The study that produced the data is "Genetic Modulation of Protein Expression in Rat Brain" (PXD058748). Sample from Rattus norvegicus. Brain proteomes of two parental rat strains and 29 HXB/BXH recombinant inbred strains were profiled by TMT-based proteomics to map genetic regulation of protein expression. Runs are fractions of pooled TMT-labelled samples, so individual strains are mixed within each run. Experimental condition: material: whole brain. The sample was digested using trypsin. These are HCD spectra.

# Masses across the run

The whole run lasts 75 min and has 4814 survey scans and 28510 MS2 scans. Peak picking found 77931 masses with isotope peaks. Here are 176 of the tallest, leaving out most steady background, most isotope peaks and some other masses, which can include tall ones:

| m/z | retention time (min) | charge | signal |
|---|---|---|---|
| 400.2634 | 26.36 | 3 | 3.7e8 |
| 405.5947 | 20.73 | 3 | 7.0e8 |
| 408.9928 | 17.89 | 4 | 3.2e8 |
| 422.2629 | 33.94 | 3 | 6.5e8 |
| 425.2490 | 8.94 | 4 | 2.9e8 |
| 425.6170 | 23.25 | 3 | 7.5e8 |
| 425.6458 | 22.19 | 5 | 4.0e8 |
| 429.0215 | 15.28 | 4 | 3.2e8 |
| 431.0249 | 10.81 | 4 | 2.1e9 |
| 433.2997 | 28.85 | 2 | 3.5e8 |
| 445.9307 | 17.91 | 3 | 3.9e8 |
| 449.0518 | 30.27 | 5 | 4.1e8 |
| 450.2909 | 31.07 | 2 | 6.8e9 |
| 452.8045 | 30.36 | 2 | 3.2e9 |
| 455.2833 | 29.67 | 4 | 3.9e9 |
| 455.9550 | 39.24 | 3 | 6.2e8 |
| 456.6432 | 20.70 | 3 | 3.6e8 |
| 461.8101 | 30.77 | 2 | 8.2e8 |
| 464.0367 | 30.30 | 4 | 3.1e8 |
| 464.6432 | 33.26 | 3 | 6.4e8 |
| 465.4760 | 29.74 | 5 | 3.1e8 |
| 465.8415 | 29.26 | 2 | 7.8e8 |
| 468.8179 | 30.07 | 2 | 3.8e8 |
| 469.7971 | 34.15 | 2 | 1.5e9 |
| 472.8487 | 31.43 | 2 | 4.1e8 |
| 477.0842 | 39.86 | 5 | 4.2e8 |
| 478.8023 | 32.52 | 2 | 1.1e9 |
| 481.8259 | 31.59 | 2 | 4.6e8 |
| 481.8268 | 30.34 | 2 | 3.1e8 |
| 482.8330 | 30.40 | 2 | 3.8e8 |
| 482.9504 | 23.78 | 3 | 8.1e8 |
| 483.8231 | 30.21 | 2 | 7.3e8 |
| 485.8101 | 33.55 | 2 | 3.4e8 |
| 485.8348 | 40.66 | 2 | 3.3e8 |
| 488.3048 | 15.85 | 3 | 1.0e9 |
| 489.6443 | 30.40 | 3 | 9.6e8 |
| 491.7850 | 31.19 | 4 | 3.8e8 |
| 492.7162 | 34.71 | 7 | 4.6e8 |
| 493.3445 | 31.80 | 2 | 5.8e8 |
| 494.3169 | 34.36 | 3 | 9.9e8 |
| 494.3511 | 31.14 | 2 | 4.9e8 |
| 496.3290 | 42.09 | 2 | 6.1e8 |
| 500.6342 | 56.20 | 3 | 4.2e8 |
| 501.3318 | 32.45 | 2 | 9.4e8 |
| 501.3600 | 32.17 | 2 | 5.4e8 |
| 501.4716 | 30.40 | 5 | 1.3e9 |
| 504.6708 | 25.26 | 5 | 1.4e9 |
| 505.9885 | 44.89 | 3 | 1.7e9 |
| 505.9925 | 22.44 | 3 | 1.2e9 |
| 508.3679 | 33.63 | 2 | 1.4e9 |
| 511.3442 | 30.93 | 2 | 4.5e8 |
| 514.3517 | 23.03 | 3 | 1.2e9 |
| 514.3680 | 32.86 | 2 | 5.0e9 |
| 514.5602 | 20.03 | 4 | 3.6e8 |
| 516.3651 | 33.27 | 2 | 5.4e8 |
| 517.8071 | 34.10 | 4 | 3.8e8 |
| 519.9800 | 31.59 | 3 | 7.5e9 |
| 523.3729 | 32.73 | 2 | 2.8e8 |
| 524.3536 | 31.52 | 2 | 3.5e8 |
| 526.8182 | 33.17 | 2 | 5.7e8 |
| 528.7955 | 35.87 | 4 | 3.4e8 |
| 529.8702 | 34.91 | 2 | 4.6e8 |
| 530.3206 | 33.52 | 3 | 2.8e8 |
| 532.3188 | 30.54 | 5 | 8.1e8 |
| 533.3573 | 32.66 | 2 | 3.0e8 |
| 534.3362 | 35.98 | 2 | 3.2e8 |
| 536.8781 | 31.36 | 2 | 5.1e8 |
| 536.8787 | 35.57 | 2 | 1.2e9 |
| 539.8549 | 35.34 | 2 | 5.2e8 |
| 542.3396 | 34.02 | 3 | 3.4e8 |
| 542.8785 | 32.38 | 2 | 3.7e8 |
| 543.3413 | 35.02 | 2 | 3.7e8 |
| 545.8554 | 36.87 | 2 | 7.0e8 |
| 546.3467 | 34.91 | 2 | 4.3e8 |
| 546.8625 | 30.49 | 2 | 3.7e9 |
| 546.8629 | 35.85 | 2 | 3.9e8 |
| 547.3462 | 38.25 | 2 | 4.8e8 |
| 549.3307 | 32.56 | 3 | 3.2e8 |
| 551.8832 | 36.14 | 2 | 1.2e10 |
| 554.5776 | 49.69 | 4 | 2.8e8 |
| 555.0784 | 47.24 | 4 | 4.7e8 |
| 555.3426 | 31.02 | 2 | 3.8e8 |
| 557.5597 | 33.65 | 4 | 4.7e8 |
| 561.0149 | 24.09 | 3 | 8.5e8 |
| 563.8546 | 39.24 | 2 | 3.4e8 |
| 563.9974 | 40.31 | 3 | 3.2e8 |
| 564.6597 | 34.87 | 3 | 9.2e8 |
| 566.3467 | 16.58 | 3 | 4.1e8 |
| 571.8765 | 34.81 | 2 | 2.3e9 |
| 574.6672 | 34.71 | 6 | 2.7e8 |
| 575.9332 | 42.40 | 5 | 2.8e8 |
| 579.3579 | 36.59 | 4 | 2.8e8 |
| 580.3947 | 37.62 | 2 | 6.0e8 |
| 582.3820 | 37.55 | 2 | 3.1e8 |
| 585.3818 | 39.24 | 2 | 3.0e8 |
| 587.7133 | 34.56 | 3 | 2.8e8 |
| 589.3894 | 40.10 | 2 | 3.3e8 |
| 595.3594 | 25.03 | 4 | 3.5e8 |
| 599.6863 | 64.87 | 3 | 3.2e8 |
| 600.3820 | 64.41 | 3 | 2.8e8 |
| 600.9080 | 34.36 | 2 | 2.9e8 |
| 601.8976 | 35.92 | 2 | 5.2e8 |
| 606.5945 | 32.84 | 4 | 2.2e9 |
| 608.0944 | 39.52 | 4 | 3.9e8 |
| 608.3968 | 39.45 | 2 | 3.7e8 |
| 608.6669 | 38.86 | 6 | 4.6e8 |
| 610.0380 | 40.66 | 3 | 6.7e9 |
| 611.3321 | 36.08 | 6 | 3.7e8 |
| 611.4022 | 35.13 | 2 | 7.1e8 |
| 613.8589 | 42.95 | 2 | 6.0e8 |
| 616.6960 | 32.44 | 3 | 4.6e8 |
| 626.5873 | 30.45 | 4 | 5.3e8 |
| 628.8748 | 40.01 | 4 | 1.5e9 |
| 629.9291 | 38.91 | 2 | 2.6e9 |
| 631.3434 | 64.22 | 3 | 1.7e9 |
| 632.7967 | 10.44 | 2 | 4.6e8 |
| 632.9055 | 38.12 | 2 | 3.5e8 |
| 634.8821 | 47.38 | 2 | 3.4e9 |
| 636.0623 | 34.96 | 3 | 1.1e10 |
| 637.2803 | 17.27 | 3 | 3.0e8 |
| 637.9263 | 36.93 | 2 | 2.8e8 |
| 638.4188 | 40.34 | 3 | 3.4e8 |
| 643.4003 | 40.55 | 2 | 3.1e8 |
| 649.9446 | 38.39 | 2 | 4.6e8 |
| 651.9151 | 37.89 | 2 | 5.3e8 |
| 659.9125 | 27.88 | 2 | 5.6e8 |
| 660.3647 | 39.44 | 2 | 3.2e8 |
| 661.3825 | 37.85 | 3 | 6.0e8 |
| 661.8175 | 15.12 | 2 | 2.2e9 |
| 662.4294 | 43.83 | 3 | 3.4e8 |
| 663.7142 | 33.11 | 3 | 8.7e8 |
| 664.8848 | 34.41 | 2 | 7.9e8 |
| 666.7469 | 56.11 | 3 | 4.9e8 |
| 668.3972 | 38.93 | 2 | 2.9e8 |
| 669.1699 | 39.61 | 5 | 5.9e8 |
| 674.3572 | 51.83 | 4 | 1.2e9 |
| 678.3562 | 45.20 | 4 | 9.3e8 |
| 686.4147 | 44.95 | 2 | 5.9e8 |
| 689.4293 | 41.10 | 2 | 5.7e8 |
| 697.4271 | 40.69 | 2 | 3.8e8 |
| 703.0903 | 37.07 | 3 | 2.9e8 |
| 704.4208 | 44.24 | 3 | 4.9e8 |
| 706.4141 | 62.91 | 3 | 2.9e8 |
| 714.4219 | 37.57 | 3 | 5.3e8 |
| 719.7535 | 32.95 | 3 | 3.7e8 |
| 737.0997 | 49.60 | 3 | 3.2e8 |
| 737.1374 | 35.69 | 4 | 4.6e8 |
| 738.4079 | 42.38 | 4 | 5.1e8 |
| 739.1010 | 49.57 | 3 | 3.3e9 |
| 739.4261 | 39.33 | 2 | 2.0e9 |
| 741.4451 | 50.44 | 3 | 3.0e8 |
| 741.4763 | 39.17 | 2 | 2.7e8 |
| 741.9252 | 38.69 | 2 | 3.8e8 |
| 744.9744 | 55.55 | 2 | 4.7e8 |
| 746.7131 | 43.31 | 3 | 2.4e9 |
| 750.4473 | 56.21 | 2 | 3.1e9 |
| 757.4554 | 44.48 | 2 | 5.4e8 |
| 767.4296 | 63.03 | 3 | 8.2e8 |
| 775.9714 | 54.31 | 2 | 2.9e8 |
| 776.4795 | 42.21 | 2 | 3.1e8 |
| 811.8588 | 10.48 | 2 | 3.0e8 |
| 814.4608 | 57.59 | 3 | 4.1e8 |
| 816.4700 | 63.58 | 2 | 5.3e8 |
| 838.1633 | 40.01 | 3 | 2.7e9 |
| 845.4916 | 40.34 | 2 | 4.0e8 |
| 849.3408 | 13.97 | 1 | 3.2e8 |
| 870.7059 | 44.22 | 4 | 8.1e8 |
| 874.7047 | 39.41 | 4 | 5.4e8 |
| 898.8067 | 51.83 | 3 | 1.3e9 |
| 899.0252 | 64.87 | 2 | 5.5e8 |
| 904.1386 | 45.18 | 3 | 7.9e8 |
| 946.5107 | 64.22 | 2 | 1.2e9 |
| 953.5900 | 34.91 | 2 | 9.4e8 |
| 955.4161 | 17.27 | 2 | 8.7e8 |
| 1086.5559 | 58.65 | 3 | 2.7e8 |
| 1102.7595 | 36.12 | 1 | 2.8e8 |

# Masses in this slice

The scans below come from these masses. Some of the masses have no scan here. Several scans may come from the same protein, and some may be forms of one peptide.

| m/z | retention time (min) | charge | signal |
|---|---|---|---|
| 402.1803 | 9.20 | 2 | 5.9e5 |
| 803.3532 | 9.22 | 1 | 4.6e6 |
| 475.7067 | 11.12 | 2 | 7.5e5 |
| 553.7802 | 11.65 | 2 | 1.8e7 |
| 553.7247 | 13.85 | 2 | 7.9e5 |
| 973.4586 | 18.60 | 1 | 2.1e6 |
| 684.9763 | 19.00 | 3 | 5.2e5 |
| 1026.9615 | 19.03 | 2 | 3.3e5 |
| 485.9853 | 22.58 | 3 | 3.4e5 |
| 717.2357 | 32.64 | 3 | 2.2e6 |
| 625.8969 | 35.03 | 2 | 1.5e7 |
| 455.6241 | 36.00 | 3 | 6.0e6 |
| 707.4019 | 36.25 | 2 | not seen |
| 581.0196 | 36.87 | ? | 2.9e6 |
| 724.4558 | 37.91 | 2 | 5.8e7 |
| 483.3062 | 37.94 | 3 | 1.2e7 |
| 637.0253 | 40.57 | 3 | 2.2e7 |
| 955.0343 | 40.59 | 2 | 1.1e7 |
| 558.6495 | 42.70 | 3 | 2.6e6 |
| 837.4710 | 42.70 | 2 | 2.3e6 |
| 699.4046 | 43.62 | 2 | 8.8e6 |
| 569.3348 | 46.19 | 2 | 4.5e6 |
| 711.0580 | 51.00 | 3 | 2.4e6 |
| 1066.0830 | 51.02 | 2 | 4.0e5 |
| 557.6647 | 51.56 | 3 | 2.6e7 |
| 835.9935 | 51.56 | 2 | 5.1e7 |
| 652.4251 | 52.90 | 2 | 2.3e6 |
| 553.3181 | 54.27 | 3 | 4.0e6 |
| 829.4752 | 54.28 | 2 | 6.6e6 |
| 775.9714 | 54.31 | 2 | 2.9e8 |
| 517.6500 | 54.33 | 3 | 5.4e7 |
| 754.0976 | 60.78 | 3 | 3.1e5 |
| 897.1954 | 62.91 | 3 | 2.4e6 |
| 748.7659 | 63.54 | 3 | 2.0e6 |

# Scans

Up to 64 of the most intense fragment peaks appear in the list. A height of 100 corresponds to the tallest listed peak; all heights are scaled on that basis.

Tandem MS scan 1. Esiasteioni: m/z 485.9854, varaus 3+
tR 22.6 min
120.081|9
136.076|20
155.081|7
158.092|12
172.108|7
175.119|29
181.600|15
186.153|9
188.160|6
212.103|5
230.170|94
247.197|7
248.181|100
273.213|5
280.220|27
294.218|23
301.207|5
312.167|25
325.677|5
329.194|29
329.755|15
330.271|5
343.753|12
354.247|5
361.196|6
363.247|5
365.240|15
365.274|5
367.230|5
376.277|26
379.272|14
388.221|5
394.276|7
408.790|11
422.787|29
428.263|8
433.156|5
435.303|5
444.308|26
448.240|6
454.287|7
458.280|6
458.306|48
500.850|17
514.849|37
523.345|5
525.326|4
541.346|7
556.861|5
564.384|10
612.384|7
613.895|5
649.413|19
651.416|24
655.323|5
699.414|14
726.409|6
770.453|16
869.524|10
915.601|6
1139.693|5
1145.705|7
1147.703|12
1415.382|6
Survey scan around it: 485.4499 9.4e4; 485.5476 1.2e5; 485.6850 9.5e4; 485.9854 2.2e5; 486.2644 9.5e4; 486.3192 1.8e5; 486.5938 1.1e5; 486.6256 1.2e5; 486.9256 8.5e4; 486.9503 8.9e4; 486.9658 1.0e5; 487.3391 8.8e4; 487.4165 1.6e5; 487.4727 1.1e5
Call: [TMT6plex]-K[TMT6plex]VASALVPGR - confident, 99%
Protein: APC regulator of WNT signaling pathway 2 (Apc2, A0ABK0LAD0)
Annotation:
  158.092 y1-NH3
  175.119 y1
  230.170 cleaved tag
  294.218 b1++
  312.167 y3-NH3
  329.194 y3
  343.753 b2++
  379.272 b3++
  422.787 b4++
  428.263 y4
  458.306 b5++
  514.849 b6++
  541.346 y5
  564.384 b7++
  612.384 y6
  699.414 y7
  770.453 y8
  869.524 y9
  915.601 b5

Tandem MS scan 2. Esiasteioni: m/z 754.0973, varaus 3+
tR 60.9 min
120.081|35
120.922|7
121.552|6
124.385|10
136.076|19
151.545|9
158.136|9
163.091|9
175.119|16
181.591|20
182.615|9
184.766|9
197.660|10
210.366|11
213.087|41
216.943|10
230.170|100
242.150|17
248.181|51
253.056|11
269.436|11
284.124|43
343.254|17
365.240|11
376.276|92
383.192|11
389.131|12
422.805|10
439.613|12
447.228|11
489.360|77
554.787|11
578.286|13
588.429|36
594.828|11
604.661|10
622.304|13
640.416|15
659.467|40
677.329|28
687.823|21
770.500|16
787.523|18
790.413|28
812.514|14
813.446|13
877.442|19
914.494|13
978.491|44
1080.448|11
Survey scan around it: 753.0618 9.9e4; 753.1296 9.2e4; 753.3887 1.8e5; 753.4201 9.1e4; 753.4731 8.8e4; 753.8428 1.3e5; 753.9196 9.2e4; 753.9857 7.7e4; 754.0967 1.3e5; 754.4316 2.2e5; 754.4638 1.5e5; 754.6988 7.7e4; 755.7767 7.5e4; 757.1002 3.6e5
Call: [TMT6plex]-WGGM[Oxidation]ISTPDAVLQAVIK[TMT6plex] - confident, 99%
Protein: E3 ubiquitin-protein ligase NRDP1 (Rnf41, G3V930)
Annotation:
  230.170 cleaved tag
  284.124 int. PDA
  376.276 y1
  383.192 int. PDAV
  489.360 y2
  588.429 y3
  659.467 y4
  677.329 b4
  770.500 y5-NH3
  787.523 y5
  790.413 b5
  813.446 b6-CH4SO
  877.442 b6
  914.494 b7-CH4SO
  978.491 b7

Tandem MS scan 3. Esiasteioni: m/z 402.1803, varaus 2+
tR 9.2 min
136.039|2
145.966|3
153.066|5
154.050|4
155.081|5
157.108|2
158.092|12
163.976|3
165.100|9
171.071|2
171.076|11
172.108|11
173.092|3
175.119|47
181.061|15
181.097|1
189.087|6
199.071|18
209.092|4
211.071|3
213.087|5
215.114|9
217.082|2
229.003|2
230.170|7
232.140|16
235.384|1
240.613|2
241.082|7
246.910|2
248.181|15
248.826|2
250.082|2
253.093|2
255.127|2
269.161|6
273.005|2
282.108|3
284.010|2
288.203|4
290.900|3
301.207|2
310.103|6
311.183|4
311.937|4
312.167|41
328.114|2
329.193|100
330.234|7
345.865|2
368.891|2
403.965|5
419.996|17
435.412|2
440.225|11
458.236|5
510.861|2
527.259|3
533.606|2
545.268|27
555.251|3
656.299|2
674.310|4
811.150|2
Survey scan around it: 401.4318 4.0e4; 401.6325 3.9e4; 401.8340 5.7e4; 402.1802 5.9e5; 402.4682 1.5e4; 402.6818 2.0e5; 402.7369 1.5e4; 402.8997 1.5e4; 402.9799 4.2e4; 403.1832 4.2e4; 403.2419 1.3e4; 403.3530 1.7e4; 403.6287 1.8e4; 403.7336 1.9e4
Call: [Acetyl]-SESEPGR - confident, 99%
Protein: MICOS complex subunit Mic10 (Micos10, B2RYW8)
Annotation:
  155.081 int. PG
  157.108 y1-H2O
  158.092 y1-NH3
  175.119 y1
  189.087 int. ES-CO
  199.071 int. ES-H2O
  215.114 y2-NH3
  217.082 int. ES
  232.140 y2
  241.082 b2-H2O
  311.183 y3-H2O
  312.167 y3-NH3
  328.114 b3-H2O
  329.193 y3
  440.225 y4-H2O
  458.236 y4
  527.259 y5-H2O
  545.268 y5
  656.299 y6-H2O
  674.310 y6

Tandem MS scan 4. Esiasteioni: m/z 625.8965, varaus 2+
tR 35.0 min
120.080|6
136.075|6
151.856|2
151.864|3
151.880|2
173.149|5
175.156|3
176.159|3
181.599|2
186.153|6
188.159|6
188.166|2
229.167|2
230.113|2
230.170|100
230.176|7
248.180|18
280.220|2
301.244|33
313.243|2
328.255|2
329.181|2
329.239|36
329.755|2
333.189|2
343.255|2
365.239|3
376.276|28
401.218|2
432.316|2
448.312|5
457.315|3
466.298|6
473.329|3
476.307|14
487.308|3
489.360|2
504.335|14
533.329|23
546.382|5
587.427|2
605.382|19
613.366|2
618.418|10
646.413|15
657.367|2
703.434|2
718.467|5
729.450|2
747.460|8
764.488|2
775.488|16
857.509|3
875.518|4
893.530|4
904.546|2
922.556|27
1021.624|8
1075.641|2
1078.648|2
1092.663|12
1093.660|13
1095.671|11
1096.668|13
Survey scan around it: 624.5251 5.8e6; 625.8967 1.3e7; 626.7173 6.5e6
Call: [TMT6plex]-VFGLTQK[TMT6plex] - confident, 99%
Protein: Integrin subunit alpha D (Itgam, A0A0G2K4L8)
Annotation:
  120.080 immonium F
  230.113 int. TQ
  230.170 cleaved tag
  301.244 a1
  329.239 b1
  376.276 y1
  448.312 a2
  476.307 b2
  487.308 y2-NH3
  504.335 y2
  533.329 b3
  605.382 y3
  618.418 a4
  646.413 b4
  718.467 y4
  729.450 b5-H2O
  747.460 b5
  775.488 y5
  857.509 b6-H2O
  875.518 b6
  904.546 y6-H2O
  922.556 y6

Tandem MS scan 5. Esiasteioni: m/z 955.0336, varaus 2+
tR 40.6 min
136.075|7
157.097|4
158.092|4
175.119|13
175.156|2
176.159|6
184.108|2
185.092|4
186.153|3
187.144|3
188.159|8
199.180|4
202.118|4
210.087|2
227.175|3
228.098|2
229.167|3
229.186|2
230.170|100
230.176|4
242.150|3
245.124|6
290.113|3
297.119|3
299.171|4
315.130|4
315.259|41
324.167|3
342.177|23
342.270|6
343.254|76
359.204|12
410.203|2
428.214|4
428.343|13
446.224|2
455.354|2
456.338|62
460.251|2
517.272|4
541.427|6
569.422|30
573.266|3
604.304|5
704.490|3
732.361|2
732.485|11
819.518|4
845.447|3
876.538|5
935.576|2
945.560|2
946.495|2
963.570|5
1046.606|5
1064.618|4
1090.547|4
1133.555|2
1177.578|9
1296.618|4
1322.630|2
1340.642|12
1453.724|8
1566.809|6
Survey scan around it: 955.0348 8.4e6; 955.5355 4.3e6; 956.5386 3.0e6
Call: [TMT6plex]-LLIYSGSTLQSGTPSR - confident, 99%
Protein: RCG47051 (rCG_47051, A6KUM9)
Annotation:
  136.075 immonium Y
  157.097 int. PS-CO
  158.092 y1-NH3
  175.119 y1
  185.092 int. PS
  199.180 int. LI-CO
  227.175 int. LI
  230.170 cleaved tag
  242.150 int. LQ
  245.124 y2-NH3
  315.259 a1
  342.177 y3-NH3
  343.254 b1
  359.204 y3
  428.343 a2
  456.338 b2
  460.251 y4
  517.272 y5
  541.427 a3
  569.422 b3
  604.304 y6
  704.490 a4
  732.361 y7
  732.485 b4
  819.518 b5
  845.447 y8
  876.538 b6
  935.576 a7
  945.560 b7-H2O
  946.495 y9
  963.570 b7
  1046.606 b8-H2O
  1064.618 b8
  1090.547 y11
  1177.578 y12
  1322.630 y13-H2O
  1340.642 y13
  1453.724 y14
  1566.809 y15

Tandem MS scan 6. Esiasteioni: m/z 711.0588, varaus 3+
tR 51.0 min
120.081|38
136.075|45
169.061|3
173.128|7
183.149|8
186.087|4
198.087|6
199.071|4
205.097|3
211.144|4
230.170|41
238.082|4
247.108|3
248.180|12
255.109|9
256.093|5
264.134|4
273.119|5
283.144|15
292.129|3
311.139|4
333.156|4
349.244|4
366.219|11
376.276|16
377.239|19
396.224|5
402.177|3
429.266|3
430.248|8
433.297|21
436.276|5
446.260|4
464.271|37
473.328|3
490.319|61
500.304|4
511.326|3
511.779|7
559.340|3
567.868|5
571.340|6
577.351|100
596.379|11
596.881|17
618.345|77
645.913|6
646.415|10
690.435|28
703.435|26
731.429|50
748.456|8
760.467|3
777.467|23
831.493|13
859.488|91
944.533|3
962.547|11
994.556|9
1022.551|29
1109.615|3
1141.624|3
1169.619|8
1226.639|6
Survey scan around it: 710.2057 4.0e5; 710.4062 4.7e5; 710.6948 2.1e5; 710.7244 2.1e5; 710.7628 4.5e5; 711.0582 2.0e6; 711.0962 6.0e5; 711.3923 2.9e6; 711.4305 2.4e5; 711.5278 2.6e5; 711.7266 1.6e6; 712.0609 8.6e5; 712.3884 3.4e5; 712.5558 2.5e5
Call: [TMT6plex]-FSPGLQYFGQSLSGGK[TMT6plex] - confident, 99%
Protein: Integrin subunit alpha D (Itgam, A0A0G2K4L8)
Annotation:
  120.081 immonium F
  136.075 immonium Y
  186.087 int. GQ
  205.097 int. FG
  230.170 cleaved tag
  255.109 int. GQS-H2O
  264.134 int. QY-CO
  273.119 int. GQS
  283.144 int. YF-CO
  292.129 int. QY
  311.139 int. YF
  333.156 int. FGQ
  349.244 a1
  376.276 y1
  377.239 b1
  396.224 int. PGLQ
  433.297 y2
  436.276 a2
  446.260 b2-H2O
  464.271 b2
  490.319 y3
  559.340 y4-H2O
  577.351 y4
  618.345 b4
  690.435 y5
  703.435 a5
  731.429 b5
  777.467 y6
  831.493 a6
  859.488 b6
  944.533 y8-H2O
  962.547 y8
  994.556 a7
  1022.551 b7
  1109.615 y9
  1141.624 a8
  1169.619 b8
  1226.639 b9

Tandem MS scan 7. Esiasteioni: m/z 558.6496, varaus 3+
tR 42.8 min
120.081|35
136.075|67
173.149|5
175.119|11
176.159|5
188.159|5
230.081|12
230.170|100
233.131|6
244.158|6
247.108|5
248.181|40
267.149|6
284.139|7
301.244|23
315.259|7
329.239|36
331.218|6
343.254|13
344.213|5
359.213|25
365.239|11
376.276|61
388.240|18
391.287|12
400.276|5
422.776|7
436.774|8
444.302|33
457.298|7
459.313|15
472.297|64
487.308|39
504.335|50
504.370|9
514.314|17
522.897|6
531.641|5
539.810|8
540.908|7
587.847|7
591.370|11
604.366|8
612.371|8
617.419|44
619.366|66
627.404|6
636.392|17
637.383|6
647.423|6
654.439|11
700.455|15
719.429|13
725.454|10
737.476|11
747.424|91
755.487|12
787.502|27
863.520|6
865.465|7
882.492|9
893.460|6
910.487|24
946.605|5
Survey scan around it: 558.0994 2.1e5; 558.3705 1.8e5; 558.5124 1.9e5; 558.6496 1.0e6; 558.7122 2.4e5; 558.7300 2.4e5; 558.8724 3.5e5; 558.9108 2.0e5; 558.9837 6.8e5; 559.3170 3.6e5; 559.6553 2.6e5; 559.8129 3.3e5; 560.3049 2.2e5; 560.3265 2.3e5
Call: [TMT6plex]-ELFQYM[Oxidation]LQK[TMT6plex] - confident, 99%
Protein: Alpha-tubulin N-acetyltransferase 1 (Atat1, Q6MG11)
Annotation:
  120.081 immonium F
  136.075 immonium Y
  230.170 cleaved tag
  244.158 y2-NH3++
  331.218 a1
  359.213 b1
  376.276 y1
  444.302 a2
  472.297 b2
  487.308 y2-NH3
  504.335 y2
  591.370 a3
  617.419 y3
  619.366 b3
  700.455 y4-CH4SO
  719.429 a4
  747.424 b4
  863.520 y5-CH4SO
  882.492 a5
  893.460 b5-NH3
  910.487 b5

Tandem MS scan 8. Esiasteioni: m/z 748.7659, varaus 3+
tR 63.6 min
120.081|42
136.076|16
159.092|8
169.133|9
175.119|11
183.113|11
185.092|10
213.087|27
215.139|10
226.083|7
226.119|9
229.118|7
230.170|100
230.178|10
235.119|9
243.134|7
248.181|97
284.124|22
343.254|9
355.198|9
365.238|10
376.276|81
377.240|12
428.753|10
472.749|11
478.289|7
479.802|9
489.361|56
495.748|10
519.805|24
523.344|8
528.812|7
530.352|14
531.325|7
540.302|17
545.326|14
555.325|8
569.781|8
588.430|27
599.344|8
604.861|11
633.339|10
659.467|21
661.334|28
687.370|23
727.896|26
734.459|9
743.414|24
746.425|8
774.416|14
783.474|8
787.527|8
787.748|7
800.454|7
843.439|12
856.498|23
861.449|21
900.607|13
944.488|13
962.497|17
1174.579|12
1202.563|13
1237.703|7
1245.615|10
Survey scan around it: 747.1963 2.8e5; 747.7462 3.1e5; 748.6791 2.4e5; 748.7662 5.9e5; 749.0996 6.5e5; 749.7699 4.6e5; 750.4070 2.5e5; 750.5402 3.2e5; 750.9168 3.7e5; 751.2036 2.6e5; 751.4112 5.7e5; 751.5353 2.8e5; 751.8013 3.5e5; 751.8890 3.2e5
Against scan 2, the neutral mass is about 15.99 Da lighter. Shared peaks include that scan's y1, y2, y3, y4 and y5. Shifted by that mass: that scan's b4 to 661.334, b5 to 774.416, b6 to 861.449, b7 to 962.497.
Call: [TMT6plex]-WGGMISTPDAVLQAVIK[TMT6plex] - confident, 99%
Protein: E3 ubiquitin-protein ligase NRDP1 (Rnf41, G3V930)
Annotation:
  159.092 immonium W
  230.170 cleaved tag
  284.124 int. PDA
  376.276 y1
  489.361 y2
  588.430 y3
  633.339 a4
  659.467 y4
  661.334 b4
  746.425 a5
  774.416 b5
  783.474 y13-H2O++
  787.527 y5
  843.439 b6-H2O
  861.449 b6
  900.607 y6
  944.488 b7-H2O
  962.497 b7
  1174.579 b9
  1245.615 b10

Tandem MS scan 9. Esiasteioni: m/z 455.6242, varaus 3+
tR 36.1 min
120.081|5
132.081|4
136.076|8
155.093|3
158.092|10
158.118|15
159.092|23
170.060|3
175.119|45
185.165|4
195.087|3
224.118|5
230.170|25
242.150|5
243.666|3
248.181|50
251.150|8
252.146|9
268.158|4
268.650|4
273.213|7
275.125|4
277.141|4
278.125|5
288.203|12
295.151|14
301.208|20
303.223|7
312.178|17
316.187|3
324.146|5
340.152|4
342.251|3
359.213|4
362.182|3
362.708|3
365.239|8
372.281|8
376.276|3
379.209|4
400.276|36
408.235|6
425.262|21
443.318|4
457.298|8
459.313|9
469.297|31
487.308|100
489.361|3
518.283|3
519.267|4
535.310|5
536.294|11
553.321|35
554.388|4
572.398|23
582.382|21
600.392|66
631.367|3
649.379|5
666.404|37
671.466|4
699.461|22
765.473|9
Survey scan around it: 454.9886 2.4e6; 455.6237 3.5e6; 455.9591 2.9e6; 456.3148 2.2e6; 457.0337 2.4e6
Call: [TMT6plex]-AVSLVLQLHR - confident, 99%
Protein: Acyl-CoA-binding domain-containing protein 6 (Acbd6, Q5RJK8)
Annotation:
  158.092 y1-NH3
  175.119 y1
  230.170 cleaved tag
  242.150 int. LQ
  251.150 int. LH
  268.650 y4-NH3++
  273.213 a1
  295.151 y2-NH3
  301.208 b1
  312.178 y2
  372.281 a2
  379.209 int. QLH
  400.276 b2
  408.235 y3-NH3
  425.262 y3
  459.313 a3
  469.297 b3-H2O
  487.308 b3
  535.310 y4-H2O
  536.294 y4-NH3
  553.321 y4
  572.398 a4
  582.382 b4-H2O
  600.392 b4
  649.379 y5-NH3
  666.404 y5
  671.466 a5
  699.461 b5
  765.473 y6

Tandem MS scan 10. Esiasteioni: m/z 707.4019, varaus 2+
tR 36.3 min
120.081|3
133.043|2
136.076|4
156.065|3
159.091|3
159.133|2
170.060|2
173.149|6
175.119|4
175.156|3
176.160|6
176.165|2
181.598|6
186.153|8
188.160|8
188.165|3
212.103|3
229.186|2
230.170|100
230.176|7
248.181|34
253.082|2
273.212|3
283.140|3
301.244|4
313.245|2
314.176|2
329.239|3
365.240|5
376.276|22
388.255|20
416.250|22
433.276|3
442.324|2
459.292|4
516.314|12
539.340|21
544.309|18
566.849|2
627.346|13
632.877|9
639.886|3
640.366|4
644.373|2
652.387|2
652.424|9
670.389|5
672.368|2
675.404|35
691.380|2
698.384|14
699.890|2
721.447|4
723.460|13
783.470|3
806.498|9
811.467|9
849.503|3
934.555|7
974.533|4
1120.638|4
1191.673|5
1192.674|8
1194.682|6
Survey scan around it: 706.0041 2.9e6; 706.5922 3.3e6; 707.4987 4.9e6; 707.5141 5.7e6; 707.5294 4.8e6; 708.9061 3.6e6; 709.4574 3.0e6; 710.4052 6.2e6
Call: [TMT6plex]-WQM[Oxidation]ALYK[TMT6plex] - confident, 99%
Protein: Ryanodine receptor 2 (Ryr2, B0LPN4)
Annotation:
  136.076 immonium Y
  159.091 immonium W
  230.170 cleaved tag
  376.276 y1
  388.255 a1
  416.250 b1
  516.314 a2
  539.340 y2
  544.309 b2
  627.346 b3-CH4SO
  652.424 y3
  675.404 prec-CH4SO++
  698.384 b4-CH4SO
  723.460 y4
  806.498 y5-CH4SO
  811.467 b5-CH4SO
  934.555 y6-CH4SO
  974.533 b6-CH4SO

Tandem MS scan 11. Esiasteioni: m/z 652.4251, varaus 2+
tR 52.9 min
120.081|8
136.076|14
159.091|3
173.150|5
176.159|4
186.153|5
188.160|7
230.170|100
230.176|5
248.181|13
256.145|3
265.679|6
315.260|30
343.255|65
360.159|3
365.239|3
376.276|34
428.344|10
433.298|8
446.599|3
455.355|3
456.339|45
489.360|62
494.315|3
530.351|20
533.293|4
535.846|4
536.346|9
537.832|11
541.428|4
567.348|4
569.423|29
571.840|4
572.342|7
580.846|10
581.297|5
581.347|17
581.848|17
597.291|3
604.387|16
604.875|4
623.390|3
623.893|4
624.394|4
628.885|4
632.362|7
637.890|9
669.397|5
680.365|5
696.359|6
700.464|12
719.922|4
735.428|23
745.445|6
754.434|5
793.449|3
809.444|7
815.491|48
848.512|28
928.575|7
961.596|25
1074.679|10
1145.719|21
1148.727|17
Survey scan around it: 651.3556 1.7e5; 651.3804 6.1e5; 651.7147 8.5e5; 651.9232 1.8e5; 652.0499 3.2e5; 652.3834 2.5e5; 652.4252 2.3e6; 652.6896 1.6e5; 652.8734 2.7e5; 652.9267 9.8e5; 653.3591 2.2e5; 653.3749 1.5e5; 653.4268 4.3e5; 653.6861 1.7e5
Call: [TMT6plex]-LILMDLK[TMT6plex] - confident, 99%
Protein: Protein misato homolog 1 (Msto1, A6J6B0)
Annotation:
  230.170 cleaved tag
  315.260 a1
  343.255 b1
  360.159 int. LMD
  376.276 y1
  428.344 a2
  456.339 b2
  489.360 y2
  541.428 a3
  569.423 b3
  604.387 y3
  700.464 b4
  735.428 y4
  815.491 b5
  848.512 y5
  928.575 b6
  961.596 y6
Further peaks fit a co-eluting peptide: [TMT6plex]-M[Oxidation]YGVLPWNAFPGK[TMT6plex] (3+, m/z 652.03): y2 433.298, y3 530.351, b3 597.291, b4 696.359, b5 809.444

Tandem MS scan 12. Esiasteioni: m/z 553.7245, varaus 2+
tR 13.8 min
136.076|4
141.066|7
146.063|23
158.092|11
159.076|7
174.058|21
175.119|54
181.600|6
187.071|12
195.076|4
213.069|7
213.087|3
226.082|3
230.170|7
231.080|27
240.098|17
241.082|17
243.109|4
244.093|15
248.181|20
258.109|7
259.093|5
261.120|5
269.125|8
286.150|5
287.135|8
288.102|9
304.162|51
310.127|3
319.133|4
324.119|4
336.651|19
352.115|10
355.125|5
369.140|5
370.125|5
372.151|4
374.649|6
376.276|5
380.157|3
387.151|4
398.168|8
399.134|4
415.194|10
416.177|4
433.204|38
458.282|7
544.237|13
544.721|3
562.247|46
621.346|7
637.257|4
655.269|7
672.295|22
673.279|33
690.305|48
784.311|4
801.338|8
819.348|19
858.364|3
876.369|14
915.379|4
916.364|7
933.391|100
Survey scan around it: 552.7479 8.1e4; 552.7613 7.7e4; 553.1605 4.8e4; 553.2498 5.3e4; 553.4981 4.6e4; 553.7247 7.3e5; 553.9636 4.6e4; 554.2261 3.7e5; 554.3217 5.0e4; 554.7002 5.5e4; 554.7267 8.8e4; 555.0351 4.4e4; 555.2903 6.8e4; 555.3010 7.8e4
Call: [Acetyl]-MGGEQEEER - confident, 99%
Protein: Nuclear migration protein nudC (Nudc, Q63525)
Annotation:
  146.063 a1
  158.092 y1-NH3
  159.076 int. GE-CO
  174.058 b1
  175.119 y1
  187.071 int. GE
  213.069 b2-H2O
  226.082 int. GGE-H2O
  231.080 b2
  240.098 int. EQ-H2O
  241.082 int. EE-H2O
  244.093 int. GGE
  258.109 int. EQ
  259.093 int. EE
  286.150 y2-H2O
  287.135 y2-NH3
  288.102 b3
  304.162 y2
  336.651 y5-H2O++
  369.140 int. EQE-H2O
  372.151 int. GGEQ
  387.151 int. EQE
  399.134 b4-H2O
  415.194 y3-H2O
  416.177 y3-NH3
  433.204 y3
  544.237 y4-H2O
  544.721 prec-H2O++
  562.247 y4
  672.295 y5-H2O
  673.279 y5-NH3
  690.305 y5
  801.338 y6-H2O
  819.348 y6
  858.364 y7-H2O
  876.369 y7
  915.379 y8-H2O
  916.364 y8-NH3
  933.391 y8

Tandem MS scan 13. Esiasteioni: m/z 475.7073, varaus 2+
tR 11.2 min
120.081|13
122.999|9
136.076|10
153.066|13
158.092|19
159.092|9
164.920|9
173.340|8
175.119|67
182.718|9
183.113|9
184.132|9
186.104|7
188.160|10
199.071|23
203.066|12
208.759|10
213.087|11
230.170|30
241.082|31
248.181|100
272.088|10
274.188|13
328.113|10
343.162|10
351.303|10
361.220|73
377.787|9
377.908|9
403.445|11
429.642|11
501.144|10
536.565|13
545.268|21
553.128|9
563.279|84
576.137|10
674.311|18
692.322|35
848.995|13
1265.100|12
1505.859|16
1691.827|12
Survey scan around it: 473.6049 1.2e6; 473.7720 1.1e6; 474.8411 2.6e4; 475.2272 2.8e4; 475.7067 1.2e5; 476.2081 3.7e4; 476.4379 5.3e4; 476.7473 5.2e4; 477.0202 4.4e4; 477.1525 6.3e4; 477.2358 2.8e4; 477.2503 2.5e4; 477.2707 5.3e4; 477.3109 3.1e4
Call: [Acetyl]-SEESDSVR - probable, 90%
Protein: F-actin-capping protein subunit alpha (Capza1, A0A8L2QPP4)
Annotation:
  158.092 y1-NH3
  175.119 y1
  203.066 int. SD
  241.082 b2-H2O
  274.188 y2
  361.220 y3
  545.268 y5-H2O
  563.279 y5
  674.311 y6-H2O
  692.322 y6

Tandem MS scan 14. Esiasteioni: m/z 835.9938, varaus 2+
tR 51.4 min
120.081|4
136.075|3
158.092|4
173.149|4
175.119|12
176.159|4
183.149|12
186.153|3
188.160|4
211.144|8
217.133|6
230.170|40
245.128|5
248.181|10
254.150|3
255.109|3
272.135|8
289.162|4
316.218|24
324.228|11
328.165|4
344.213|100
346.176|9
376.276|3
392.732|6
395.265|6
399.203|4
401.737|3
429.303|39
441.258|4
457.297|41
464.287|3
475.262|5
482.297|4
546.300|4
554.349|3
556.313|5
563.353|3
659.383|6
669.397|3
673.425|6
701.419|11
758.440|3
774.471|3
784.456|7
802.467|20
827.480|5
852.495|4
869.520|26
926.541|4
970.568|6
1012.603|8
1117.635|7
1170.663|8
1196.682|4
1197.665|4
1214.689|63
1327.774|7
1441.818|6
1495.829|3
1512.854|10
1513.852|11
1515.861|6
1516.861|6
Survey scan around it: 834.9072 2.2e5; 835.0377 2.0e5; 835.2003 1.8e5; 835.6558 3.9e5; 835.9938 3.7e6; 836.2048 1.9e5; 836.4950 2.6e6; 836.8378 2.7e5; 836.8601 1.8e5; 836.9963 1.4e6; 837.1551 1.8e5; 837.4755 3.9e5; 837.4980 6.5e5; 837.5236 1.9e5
Call: [TMT6plex]-NLPFTPILASVNR - confident, 99%
Protein: Choline transporter-like protein 1 (Slc44a1, Q8VII6)
Annotation:
  120.081 immonium F
  158.092 y1-NH3
  175.119 y1
  183.149 int. LP-CO
  211.144 int. LP
  217.133 int. PF-CO
  230.170 cleaved tag
  245.128 int. PF
  272.135 y2-NH3
  289.162 y2
  316.218 a1
  324.228 int. PIL
  328.165 int. PFT-H2O
  344.213 b1
  346.176 int. PFT
  395.265 int. PILA
  429.303 a2
  457.297 b2
  475.262 y4
  482.297 int. PILAS
  546.300 y5
  554.349 b3
  556.313 int. PFTPI
  659.383 y6
  669.397 int. PFTPIL
  673.425 a4
  701.419 b4
  774.471 a5
  784.456 b5-H2O
  802.467 b5
  827.480 prec-NH3++
  852.495 y8-NH3
  869.520 y8
  970.568 y9
  1012.603 b7
  1117.635 y10
  1196.682 y11-H2O
  1197.665 y11-NH3
  1214.689 y11
  1327.774 y12

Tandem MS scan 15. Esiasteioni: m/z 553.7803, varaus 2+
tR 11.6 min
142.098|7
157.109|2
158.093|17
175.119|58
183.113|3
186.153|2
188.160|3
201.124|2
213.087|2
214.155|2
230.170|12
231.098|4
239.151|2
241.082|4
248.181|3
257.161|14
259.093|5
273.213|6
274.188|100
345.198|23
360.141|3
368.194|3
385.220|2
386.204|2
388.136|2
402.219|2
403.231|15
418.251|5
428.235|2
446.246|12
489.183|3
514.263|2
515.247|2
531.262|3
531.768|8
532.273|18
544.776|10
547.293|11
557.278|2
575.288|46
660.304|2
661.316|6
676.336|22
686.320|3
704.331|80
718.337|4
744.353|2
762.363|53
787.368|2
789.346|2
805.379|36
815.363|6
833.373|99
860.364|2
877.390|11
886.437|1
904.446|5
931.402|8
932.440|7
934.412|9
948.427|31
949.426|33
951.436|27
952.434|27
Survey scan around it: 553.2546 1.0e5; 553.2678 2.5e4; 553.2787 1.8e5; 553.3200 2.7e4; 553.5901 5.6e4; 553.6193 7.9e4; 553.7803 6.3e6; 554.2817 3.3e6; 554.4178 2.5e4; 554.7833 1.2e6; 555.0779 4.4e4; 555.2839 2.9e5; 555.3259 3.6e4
Call: [TMT6plex]-DTEEEVR - confident, 99%
Protein: Ryanodine receptor 2 (Ryr2, B0LPN4)
Annotation:
  157.109 y1-H2O
  158.093 y1-NH3
  175.119 y1
  213.087 int. TE-H2O
  230.170 cleaved tag
  231.098 int. TE
  241.082 int. EE-H2O
  257.161 y2-NH3
  259.093 int. EE
  274.188 y2
  345.198 b1
  360.141 int. TEE
  385.220 y3-H2O
  386.204 y3-NH3
  388.136 int. EEE
  403.231 y3
  418.251 a2
  428.235 b2-H2O
  446.246 b2
  489.183 int. TEEE
  514.263 y4-H2O
  515.247 y4-NH3
  532.273 y4
  544.776 prec-H2O++
  547.293 a3
  557.278 b3-H2O
  575.288 b3
  661.316 y5
  676.336 a4
  686.320 b4-H2O
  704.331 b4
  744.353 y6-H2O
  762.363 y6
  805.379 a5
  815.363 b5-H2O
  833.373 b5
  904.446 a6
  932.440 b6

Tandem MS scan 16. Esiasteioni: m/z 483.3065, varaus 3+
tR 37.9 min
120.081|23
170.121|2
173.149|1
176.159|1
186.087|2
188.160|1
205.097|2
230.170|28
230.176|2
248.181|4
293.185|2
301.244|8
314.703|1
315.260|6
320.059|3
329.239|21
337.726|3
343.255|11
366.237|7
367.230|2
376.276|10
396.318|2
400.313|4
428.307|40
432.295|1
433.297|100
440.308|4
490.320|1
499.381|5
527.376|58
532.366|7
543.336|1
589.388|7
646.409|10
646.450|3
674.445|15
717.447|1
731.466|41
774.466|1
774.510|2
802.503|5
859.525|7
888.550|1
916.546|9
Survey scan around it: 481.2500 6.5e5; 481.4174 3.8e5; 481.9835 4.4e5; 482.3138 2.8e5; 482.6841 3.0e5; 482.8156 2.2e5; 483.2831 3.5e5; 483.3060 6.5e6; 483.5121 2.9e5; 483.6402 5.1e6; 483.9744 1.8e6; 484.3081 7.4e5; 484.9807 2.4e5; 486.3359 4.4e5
Call: [TMT6plex]-VVVFGAGGVGK[TMT6plex] - confident, 99%
Protein: a variant or close relative of DIRAS family GTPase 2 (Diras2, A0A8I5ZKR8)
Annotation:
  120.081 immonium F
  186.087 int. GAG
  205.097 int. FG
  230.170 cleaved tag
  301.244 a1
  329.239 b1
  376.276 y1
  400.313 a2
  428.307 b2
  433.297 y2
  499.381 a3
  527.376 b3
  532.366 y3
  589.388 y4
  646.409 y5
  646.450 a4
  674.445 b4
  717.447 y6
  731.466 b5
  774.466 y7
  774.510 a6
  802.503 b6
  859.525 b7
  888.550 a8
  916.546 b8

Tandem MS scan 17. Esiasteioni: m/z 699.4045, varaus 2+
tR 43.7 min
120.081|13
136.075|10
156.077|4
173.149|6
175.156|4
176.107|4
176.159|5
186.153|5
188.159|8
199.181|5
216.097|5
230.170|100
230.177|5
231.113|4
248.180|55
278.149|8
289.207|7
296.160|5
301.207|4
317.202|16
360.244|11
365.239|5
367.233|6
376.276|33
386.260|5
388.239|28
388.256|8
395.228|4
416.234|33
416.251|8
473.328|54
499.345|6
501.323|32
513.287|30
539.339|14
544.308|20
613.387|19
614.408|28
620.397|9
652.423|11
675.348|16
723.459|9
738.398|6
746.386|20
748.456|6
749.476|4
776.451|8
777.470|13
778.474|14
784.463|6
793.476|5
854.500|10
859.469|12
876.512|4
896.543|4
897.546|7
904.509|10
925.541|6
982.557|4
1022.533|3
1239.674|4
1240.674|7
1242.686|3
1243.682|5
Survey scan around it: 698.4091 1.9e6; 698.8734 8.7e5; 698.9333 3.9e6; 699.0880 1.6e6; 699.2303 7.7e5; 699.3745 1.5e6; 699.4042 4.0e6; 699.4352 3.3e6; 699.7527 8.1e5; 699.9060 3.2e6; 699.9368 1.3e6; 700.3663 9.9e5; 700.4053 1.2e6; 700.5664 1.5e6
Against scan 10, the neutral mass is about 15.99 Da lighter. Shared peaks include that scan's b1, b2, y1, y2, y3 and y4.
Call: [TMT6plex]-WQMALYK[TMT6plex] - confident, 99%
Protein: Ryanodine receptor 2 (Ryr2, B0LPN4)
Annotation:
  136.075 immonium Y
  230.170 cleaved tag
  376.276 y1
  388.256 a1
  416.251 b1
  539.339 y2
  544.308 b2
  652.423 y3
  675.348 b3
  723.459 y4
  746.386 b4
  854.500 y5
  859.469 b5
  982.557 y6
  1022.533 b6

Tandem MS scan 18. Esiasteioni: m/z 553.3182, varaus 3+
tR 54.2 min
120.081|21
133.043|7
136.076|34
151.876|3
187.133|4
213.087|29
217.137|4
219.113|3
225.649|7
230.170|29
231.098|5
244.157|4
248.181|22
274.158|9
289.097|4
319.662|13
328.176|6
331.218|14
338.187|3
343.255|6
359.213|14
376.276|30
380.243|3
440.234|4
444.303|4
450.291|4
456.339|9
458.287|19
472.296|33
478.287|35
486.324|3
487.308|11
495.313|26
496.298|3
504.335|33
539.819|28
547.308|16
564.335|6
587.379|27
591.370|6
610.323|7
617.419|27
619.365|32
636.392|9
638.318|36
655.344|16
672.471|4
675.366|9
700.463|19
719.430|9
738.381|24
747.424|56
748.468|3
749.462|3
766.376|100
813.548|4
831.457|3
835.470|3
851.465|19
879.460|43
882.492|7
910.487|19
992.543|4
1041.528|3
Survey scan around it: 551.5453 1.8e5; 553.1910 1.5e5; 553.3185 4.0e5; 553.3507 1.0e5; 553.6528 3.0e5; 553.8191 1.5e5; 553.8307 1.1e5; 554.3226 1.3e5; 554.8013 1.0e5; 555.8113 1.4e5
Compared with scan 7, this peptide measures about 15.99 Da lighter. Shared peaks include scan 7's b1, b2, b3, b4, b5, y1, y2 and y3.
Call: [TMT6plex]-ELFQYMLQK[TMT6plex] - confident, 99%
Protein: Alpha-tubulin N-acetyltransferase 1 (Atat1, Q6MG11)
Annotation:
  120.081 immonium F
  136.076 immonium Y
  230.170 cleaved tag
  244.157 y2-NH3++
  331.218 a1
  359.213 b1
  376.276 y1
  444.303 a2
  472.296 b2
  486.324 y2-H2O
  487.308 y2-NH3
  504.335 y2
  591.370 a3
  617.419 y3
  619.365 b3
  719.430 a4
  747.424 b4
  882.492 a5
  910.487 b5
  1041.528 b6

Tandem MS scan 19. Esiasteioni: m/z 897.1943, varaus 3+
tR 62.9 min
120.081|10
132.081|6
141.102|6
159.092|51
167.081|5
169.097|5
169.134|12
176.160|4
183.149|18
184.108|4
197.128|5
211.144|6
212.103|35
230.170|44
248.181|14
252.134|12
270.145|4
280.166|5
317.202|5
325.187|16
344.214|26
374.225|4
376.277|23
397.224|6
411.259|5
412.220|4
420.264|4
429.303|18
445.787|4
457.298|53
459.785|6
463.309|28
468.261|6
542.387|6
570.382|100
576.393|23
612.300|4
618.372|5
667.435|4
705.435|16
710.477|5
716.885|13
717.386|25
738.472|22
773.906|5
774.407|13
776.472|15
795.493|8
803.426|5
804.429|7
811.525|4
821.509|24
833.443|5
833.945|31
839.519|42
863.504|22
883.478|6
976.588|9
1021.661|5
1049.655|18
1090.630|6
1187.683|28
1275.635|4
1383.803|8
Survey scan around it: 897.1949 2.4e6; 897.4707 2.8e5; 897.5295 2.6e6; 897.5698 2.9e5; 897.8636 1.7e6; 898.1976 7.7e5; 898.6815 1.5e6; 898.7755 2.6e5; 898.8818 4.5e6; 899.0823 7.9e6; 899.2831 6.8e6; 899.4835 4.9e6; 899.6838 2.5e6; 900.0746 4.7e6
Call: [TMT6plex]-NILPATPIWAPVPNLSAELSK[TMT6plex] - confident, 99%
Protein: SEC24 homolog B, COPII coat complex component (Sec24b, A0ABK0LR69)
Annotation:
  141.102 int. PA-CO
  159.092 immonium W
  169.097 int. PA
  169.134 int. PV-CO
  183.149 int. LP-CO
  184.108 int. PN-CO
  197.128 int. PV
  211.144 int. LP
  212.103 int. PN
  230.170 cleaved tag
  252.134 int. PAT-H2O
  270.145 int. PAT
  325.187 int. PNL
  344.214 b1
  376.277 y1
  397.224 int. PIW
  412.220 int. PNLS
  429.303 a2
  457.298 b2
  463.309 y2
  468.261 int. PIWA
  542.387 a3
  570.382 b3
  576.393 y3
  612.300 int. PNLSAE
  667.435 b4
  705.435 y4
  710.477 a5
  738.472 b5
  776.472 y5
  811.525 a6
  821.509 b6-H2O
  839.519 b6
  863.504 y6
  976.588 y7
  1021.661 a8
  1049.655 b8
  1090.630 y8
  1187.683 y9
  1383.803 y11

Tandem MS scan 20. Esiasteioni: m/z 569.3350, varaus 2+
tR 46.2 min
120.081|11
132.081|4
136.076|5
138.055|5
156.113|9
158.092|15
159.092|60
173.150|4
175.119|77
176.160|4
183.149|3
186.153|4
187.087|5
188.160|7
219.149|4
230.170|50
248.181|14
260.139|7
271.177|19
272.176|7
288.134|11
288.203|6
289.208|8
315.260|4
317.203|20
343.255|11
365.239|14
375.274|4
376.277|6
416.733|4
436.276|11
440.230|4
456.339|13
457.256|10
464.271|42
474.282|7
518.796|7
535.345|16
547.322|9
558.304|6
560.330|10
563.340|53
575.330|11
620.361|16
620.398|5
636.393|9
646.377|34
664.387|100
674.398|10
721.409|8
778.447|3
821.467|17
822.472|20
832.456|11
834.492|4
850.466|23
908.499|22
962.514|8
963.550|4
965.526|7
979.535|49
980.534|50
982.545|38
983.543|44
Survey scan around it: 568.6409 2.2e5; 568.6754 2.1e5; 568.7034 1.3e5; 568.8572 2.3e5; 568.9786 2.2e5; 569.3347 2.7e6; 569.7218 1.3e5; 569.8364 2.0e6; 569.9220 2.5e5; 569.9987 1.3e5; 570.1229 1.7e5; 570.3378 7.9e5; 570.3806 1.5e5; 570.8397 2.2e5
Call: [TMT6plex]-SFVTWLR - confident, 99%
Protein: SEC24 homolog B, COPII coat complex component (Sec24b, A0ABK0LR69)
Annotation:
  120.081 immonium F
  158.092 y1-NH3
  159.092 immonium W
  175.119 y1
  230.170 cleaved tag
  260.139 int. TW-CO
  271.177 y2-NH3
  288.134 int. TW
  288.203 y2
  289.208 a1
  317.203 b1
  436.276 a2
  457.256 y3-NH3
  464.271 b2
  474.282 y3
  535.345 a3
  558.304 y4-NH3
  560.330 prec-H2O++
  563.340 b3
  575.330 y4
  636.393 a4
  646.377 b4-H2O
  664.387 b4
  674.398 y5
  821.467 y6
  822.472 a5
  832.456 b5-H2O
  850.466 b5
  963.550 b6

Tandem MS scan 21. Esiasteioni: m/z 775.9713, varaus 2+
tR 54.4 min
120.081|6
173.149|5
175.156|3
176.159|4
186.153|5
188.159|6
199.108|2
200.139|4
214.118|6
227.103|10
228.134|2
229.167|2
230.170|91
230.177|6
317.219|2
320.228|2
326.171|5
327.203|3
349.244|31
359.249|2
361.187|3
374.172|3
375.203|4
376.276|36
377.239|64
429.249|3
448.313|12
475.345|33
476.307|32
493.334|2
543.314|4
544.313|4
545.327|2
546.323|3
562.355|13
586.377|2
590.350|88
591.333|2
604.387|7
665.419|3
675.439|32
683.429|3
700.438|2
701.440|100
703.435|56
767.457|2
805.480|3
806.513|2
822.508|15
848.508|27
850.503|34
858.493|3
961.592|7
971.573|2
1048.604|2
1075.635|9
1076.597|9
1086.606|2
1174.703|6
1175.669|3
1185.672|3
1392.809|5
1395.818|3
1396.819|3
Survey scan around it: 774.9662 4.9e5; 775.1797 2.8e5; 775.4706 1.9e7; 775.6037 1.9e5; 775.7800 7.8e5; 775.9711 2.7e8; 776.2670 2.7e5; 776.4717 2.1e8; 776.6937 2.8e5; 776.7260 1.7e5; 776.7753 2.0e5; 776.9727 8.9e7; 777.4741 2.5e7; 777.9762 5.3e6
Call: [TMT6plex]-FVNLFPEVK[TMT6plex] - confident, 99%
Protein: AP-2 complex subunit alpha-2 (Ap2a2, P18484)
Annotation:
  120.081 immonium F
  199.108 int. PE-CO
  200.139 int. NL-CO
  214.118 int. VN
  227.103 int. PE
  228.134 int. NL
  230.170 cleaved tag
  326.171 int. PEV
  327.203 int. VNL
  349.244 a1
  359.249 y1-NH3
  374.172 int. FPE
  375.203 int. NLF
  376.276 y1
  377.239 b1
  448.313 a2
  475.345 y2
  476.307 b2
  562.355 a3
  586.377 y3-H2O
  590.350 b3
  604.387 y3
  675.439 a4
  683.429 y4-H2O
  701.440 y4
  703.435 b4
  767.457 prec-NH3++
  822.508 a5
  848.508 y5
  850.503 b5
  961.592 y6
  1048.604 a7
  1075.635 y7
  1076.597 b7
  1174.703 y8
  1175.669 b8

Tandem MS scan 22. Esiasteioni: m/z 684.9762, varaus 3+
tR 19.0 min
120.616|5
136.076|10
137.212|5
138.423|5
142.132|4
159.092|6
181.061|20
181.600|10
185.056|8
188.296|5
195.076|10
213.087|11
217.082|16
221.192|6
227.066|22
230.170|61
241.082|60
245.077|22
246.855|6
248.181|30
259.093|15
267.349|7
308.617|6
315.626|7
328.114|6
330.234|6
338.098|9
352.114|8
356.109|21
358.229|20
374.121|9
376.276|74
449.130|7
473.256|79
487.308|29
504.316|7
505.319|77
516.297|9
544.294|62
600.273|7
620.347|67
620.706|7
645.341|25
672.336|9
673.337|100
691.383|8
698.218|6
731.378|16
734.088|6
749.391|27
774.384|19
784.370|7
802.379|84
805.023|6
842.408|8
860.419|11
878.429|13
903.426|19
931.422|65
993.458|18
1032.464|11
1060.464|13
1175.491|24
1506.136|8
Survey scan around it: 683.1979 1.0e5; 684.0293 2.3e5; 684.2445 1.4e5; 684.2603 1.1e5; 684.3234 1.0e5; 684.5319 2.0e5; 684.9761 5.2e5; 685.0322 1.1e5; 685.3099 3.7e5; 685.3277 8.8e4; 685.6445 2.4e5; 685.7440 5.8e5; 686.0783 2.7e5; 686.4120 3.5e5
Call: [TMT6plex]-QDAEEEEDEEDEK[TMT6plex] - confident, 99%
Protein: Nuclear migration protein nudC (Nudc, Q63525)
Annotation:
  217.082 int. ED-CO
  227.066 int. ED-H2O
  230.170 cleaved tag
  241.082 int. EE-H2O
  245.077 int. ED
  259.093 int. EE
  330.234 a1
  356.109 int. EED-H2O
  358.229 b1
  374.121 int. EED
  376.276 y1
  473.256 b2
  487.308 y2-H2O
  505.319 y2
  516.297 a3
  544.294 b3
  620.347 y3
  645.341 a4
  673.337 b4
  731.378 y4-H2O
  749.391 y4
  774.384 a5
  784.370 b5-H2O
  802.379 b5
  860.419 y5-H2O
  878.429 y5
  903.426 a6
  931.422 b6
  993.458 y6
  1032.464 a7
  1060.464 b7
  1175.491 b8

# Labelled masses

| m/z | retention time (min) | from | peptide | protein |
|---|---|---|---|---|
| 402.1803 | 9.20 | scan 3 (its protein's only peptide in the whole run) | [Acetyl]-SESEPGR | Micos10 (rests on one peptide) |
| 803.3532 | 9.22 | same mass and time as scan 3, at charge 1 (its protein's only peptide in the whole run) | [Acetyl]-SESEPGR | Micos10 (rests on one peptide) |
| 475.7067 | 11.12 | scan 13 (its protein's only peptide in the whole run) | [Acetyl]-SEESDSVR | Capza1 (rests on one peptide) |
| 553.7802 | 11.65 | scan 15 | [TMT6plex]-DTEEEVR | Ryr2 |
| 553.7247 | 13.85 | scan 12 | [Acetyl]-MGGEQEEER | Nudc |
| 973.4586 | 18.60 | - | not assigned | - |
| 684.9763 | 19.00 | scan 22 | [TMT6plex]-QDAEEEEDEEDEK[TMT6plex] | Nudc |
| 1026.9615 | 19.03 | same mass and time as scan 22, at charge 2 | [TMT6plex]-QDAEEEEDEEDEK[TMT6plex] | Nudc |
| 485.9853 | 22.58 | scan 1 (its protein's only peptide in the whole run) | [TMT6plex]-K[TMT6plex]VASALVPGR | Apc2 (rests on one peptide) |
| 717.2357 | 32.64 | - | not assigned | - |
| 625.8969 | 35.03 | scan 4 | [TMT6plex]-VFGLTQK[TMT6plex] | Itgam |
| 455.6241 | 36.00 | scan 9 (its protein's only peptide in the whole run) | [TMT6plex]-AVSLVLQLHR | Acbd6 (rests on one peptide) |
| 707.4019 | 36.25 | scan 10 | [TMT6plex]-WQM[Oxidation]ALYK[TMT6plex] | Ryr2 |
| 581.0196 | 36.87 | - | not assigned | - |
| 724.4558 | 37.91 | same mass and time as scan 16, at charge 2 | [TMT6plex]-VVVFGAGGVGK[TMT6plex] | a variant or close relative of Diras2 |
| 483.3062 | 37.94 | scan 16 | [TMT6plex]-VVVFGAGGVGK[TMT6plex] | a variant or close relative of Diras2 |
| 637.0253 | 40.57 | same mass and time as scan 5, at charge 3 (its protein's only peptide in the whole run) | [TMT6plex]-LLIYSGSTLQSGTPSR | RCG47051 (A6KUM9) (rests on one peptide) |
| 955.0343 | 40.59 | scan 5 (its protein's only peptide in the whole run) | [TMT6plex]-LLIYSGSTLQSGTPSR | RCG47051 (A6KUM9) (rests on one peptide) |
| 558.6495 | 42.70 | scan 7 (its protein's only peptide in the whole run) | [TMT6plex]-ELFQYM[Oxidation]LQK[TMT6plex] | Atat1 (rests on one peptide) |
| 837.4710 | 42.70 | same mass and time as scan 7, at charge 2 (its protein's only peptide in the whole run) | [TMT6plex]-ELFQYM[Oxidation]LQK[TMT6plex] | Atat1 (rests on one peptide) |
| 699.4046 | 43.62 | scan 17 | [TMT6plex]-WQMALYK[TMT6plex] | Ryr2 |
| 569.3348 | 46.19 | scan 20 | [TMT6plex]-SFVTWLR | Sec24b |
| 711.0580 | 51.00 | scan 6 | [TMT6plex]-FSPGLQYFGQSLSGGK[TMT6plex] | Itgam |
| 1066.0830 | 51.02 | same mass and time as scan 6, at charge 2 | [TMT6plex]-FSPGLQYFGQSLSGGK[TMT6plex] | Itgam |
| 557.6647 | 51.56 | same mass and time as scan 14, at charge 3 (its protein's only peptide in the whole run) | [TMT6plex]-NLPFTPILASVNR | Slc44a1 (rests on one peptide) |
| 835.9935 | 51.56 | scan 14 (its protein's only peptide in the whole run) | [TMT6plex]-NLPFTPILASVNR | Slc44a1 (rests on one peptide) |
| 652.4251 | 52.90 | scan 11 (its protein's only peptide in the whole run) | [TMT6plex]-LILMDLK[TMT6plex] | Msto1 (rests on one peptide) |
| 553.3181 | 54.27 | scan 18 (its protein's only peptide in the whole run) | [TMT6plex]-ELFQYMLQK[TMT6plex] | Atat1 (rests on one peptide) |
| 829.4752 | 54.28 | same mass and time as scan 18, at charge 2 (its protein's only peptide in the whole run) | [TMT6plex]-ELFQYMLQK[TMT6plex] | Atat1 (rests on one peptide) |
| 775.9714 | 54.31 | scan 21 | [TMT6plex]-FVNLFPEVK[TMT6plex] | Ap2a2 |
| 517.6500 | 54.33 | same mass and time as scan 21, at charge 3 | [TMT6plex]-FVNLFPEVK[TMT6plex] | Ap2a2 |
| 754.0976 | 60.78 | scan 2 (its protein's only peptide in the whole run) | [TMT6plex]-WGGM[Oxidation]ISTPDAVLQAVIK[TMT6plex] | Rnf41 (rests on one peptide) |
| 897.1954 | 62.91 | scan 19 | [TMT6plex]-NILPATPIWAPVPNLSAELSK[TMT6plex] | Sec24b |
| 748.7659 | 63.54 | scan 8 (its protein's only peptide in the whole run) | [TMT6plex]-WGGMISTPDAVLQAVIK[TMT6plex] | Rnf41 (rests on one peptide) |

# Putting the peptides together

- Scans 4 and 6: 2 peptides of Integrin subunit alpha D (Itgam, A0A0G2K4L8). These scans cover residues 577-592 and 705-711 of its 1152 residues.
- Scans 10, 15 and 17: 2 peptides of Ryanodine receptor 2 (Ryr2, B0LPN4). These scans cover residues 3492-3498 and 3518-3524 of its 4955 residues.
- Scans 12 and 22: 2 peptides of Nuclear migration protein nudC (Nudc, Q63525). These scans cover residues 1-9 and 143-155 of its 332 residues.
- Scans 19 and 20: 2 peptides of SEC24 homolog B, COPII coat complex component (Sec24b, A0ABK0LR69). These scans cover residues 548-568 and 1228-1234 of its 1284 residues.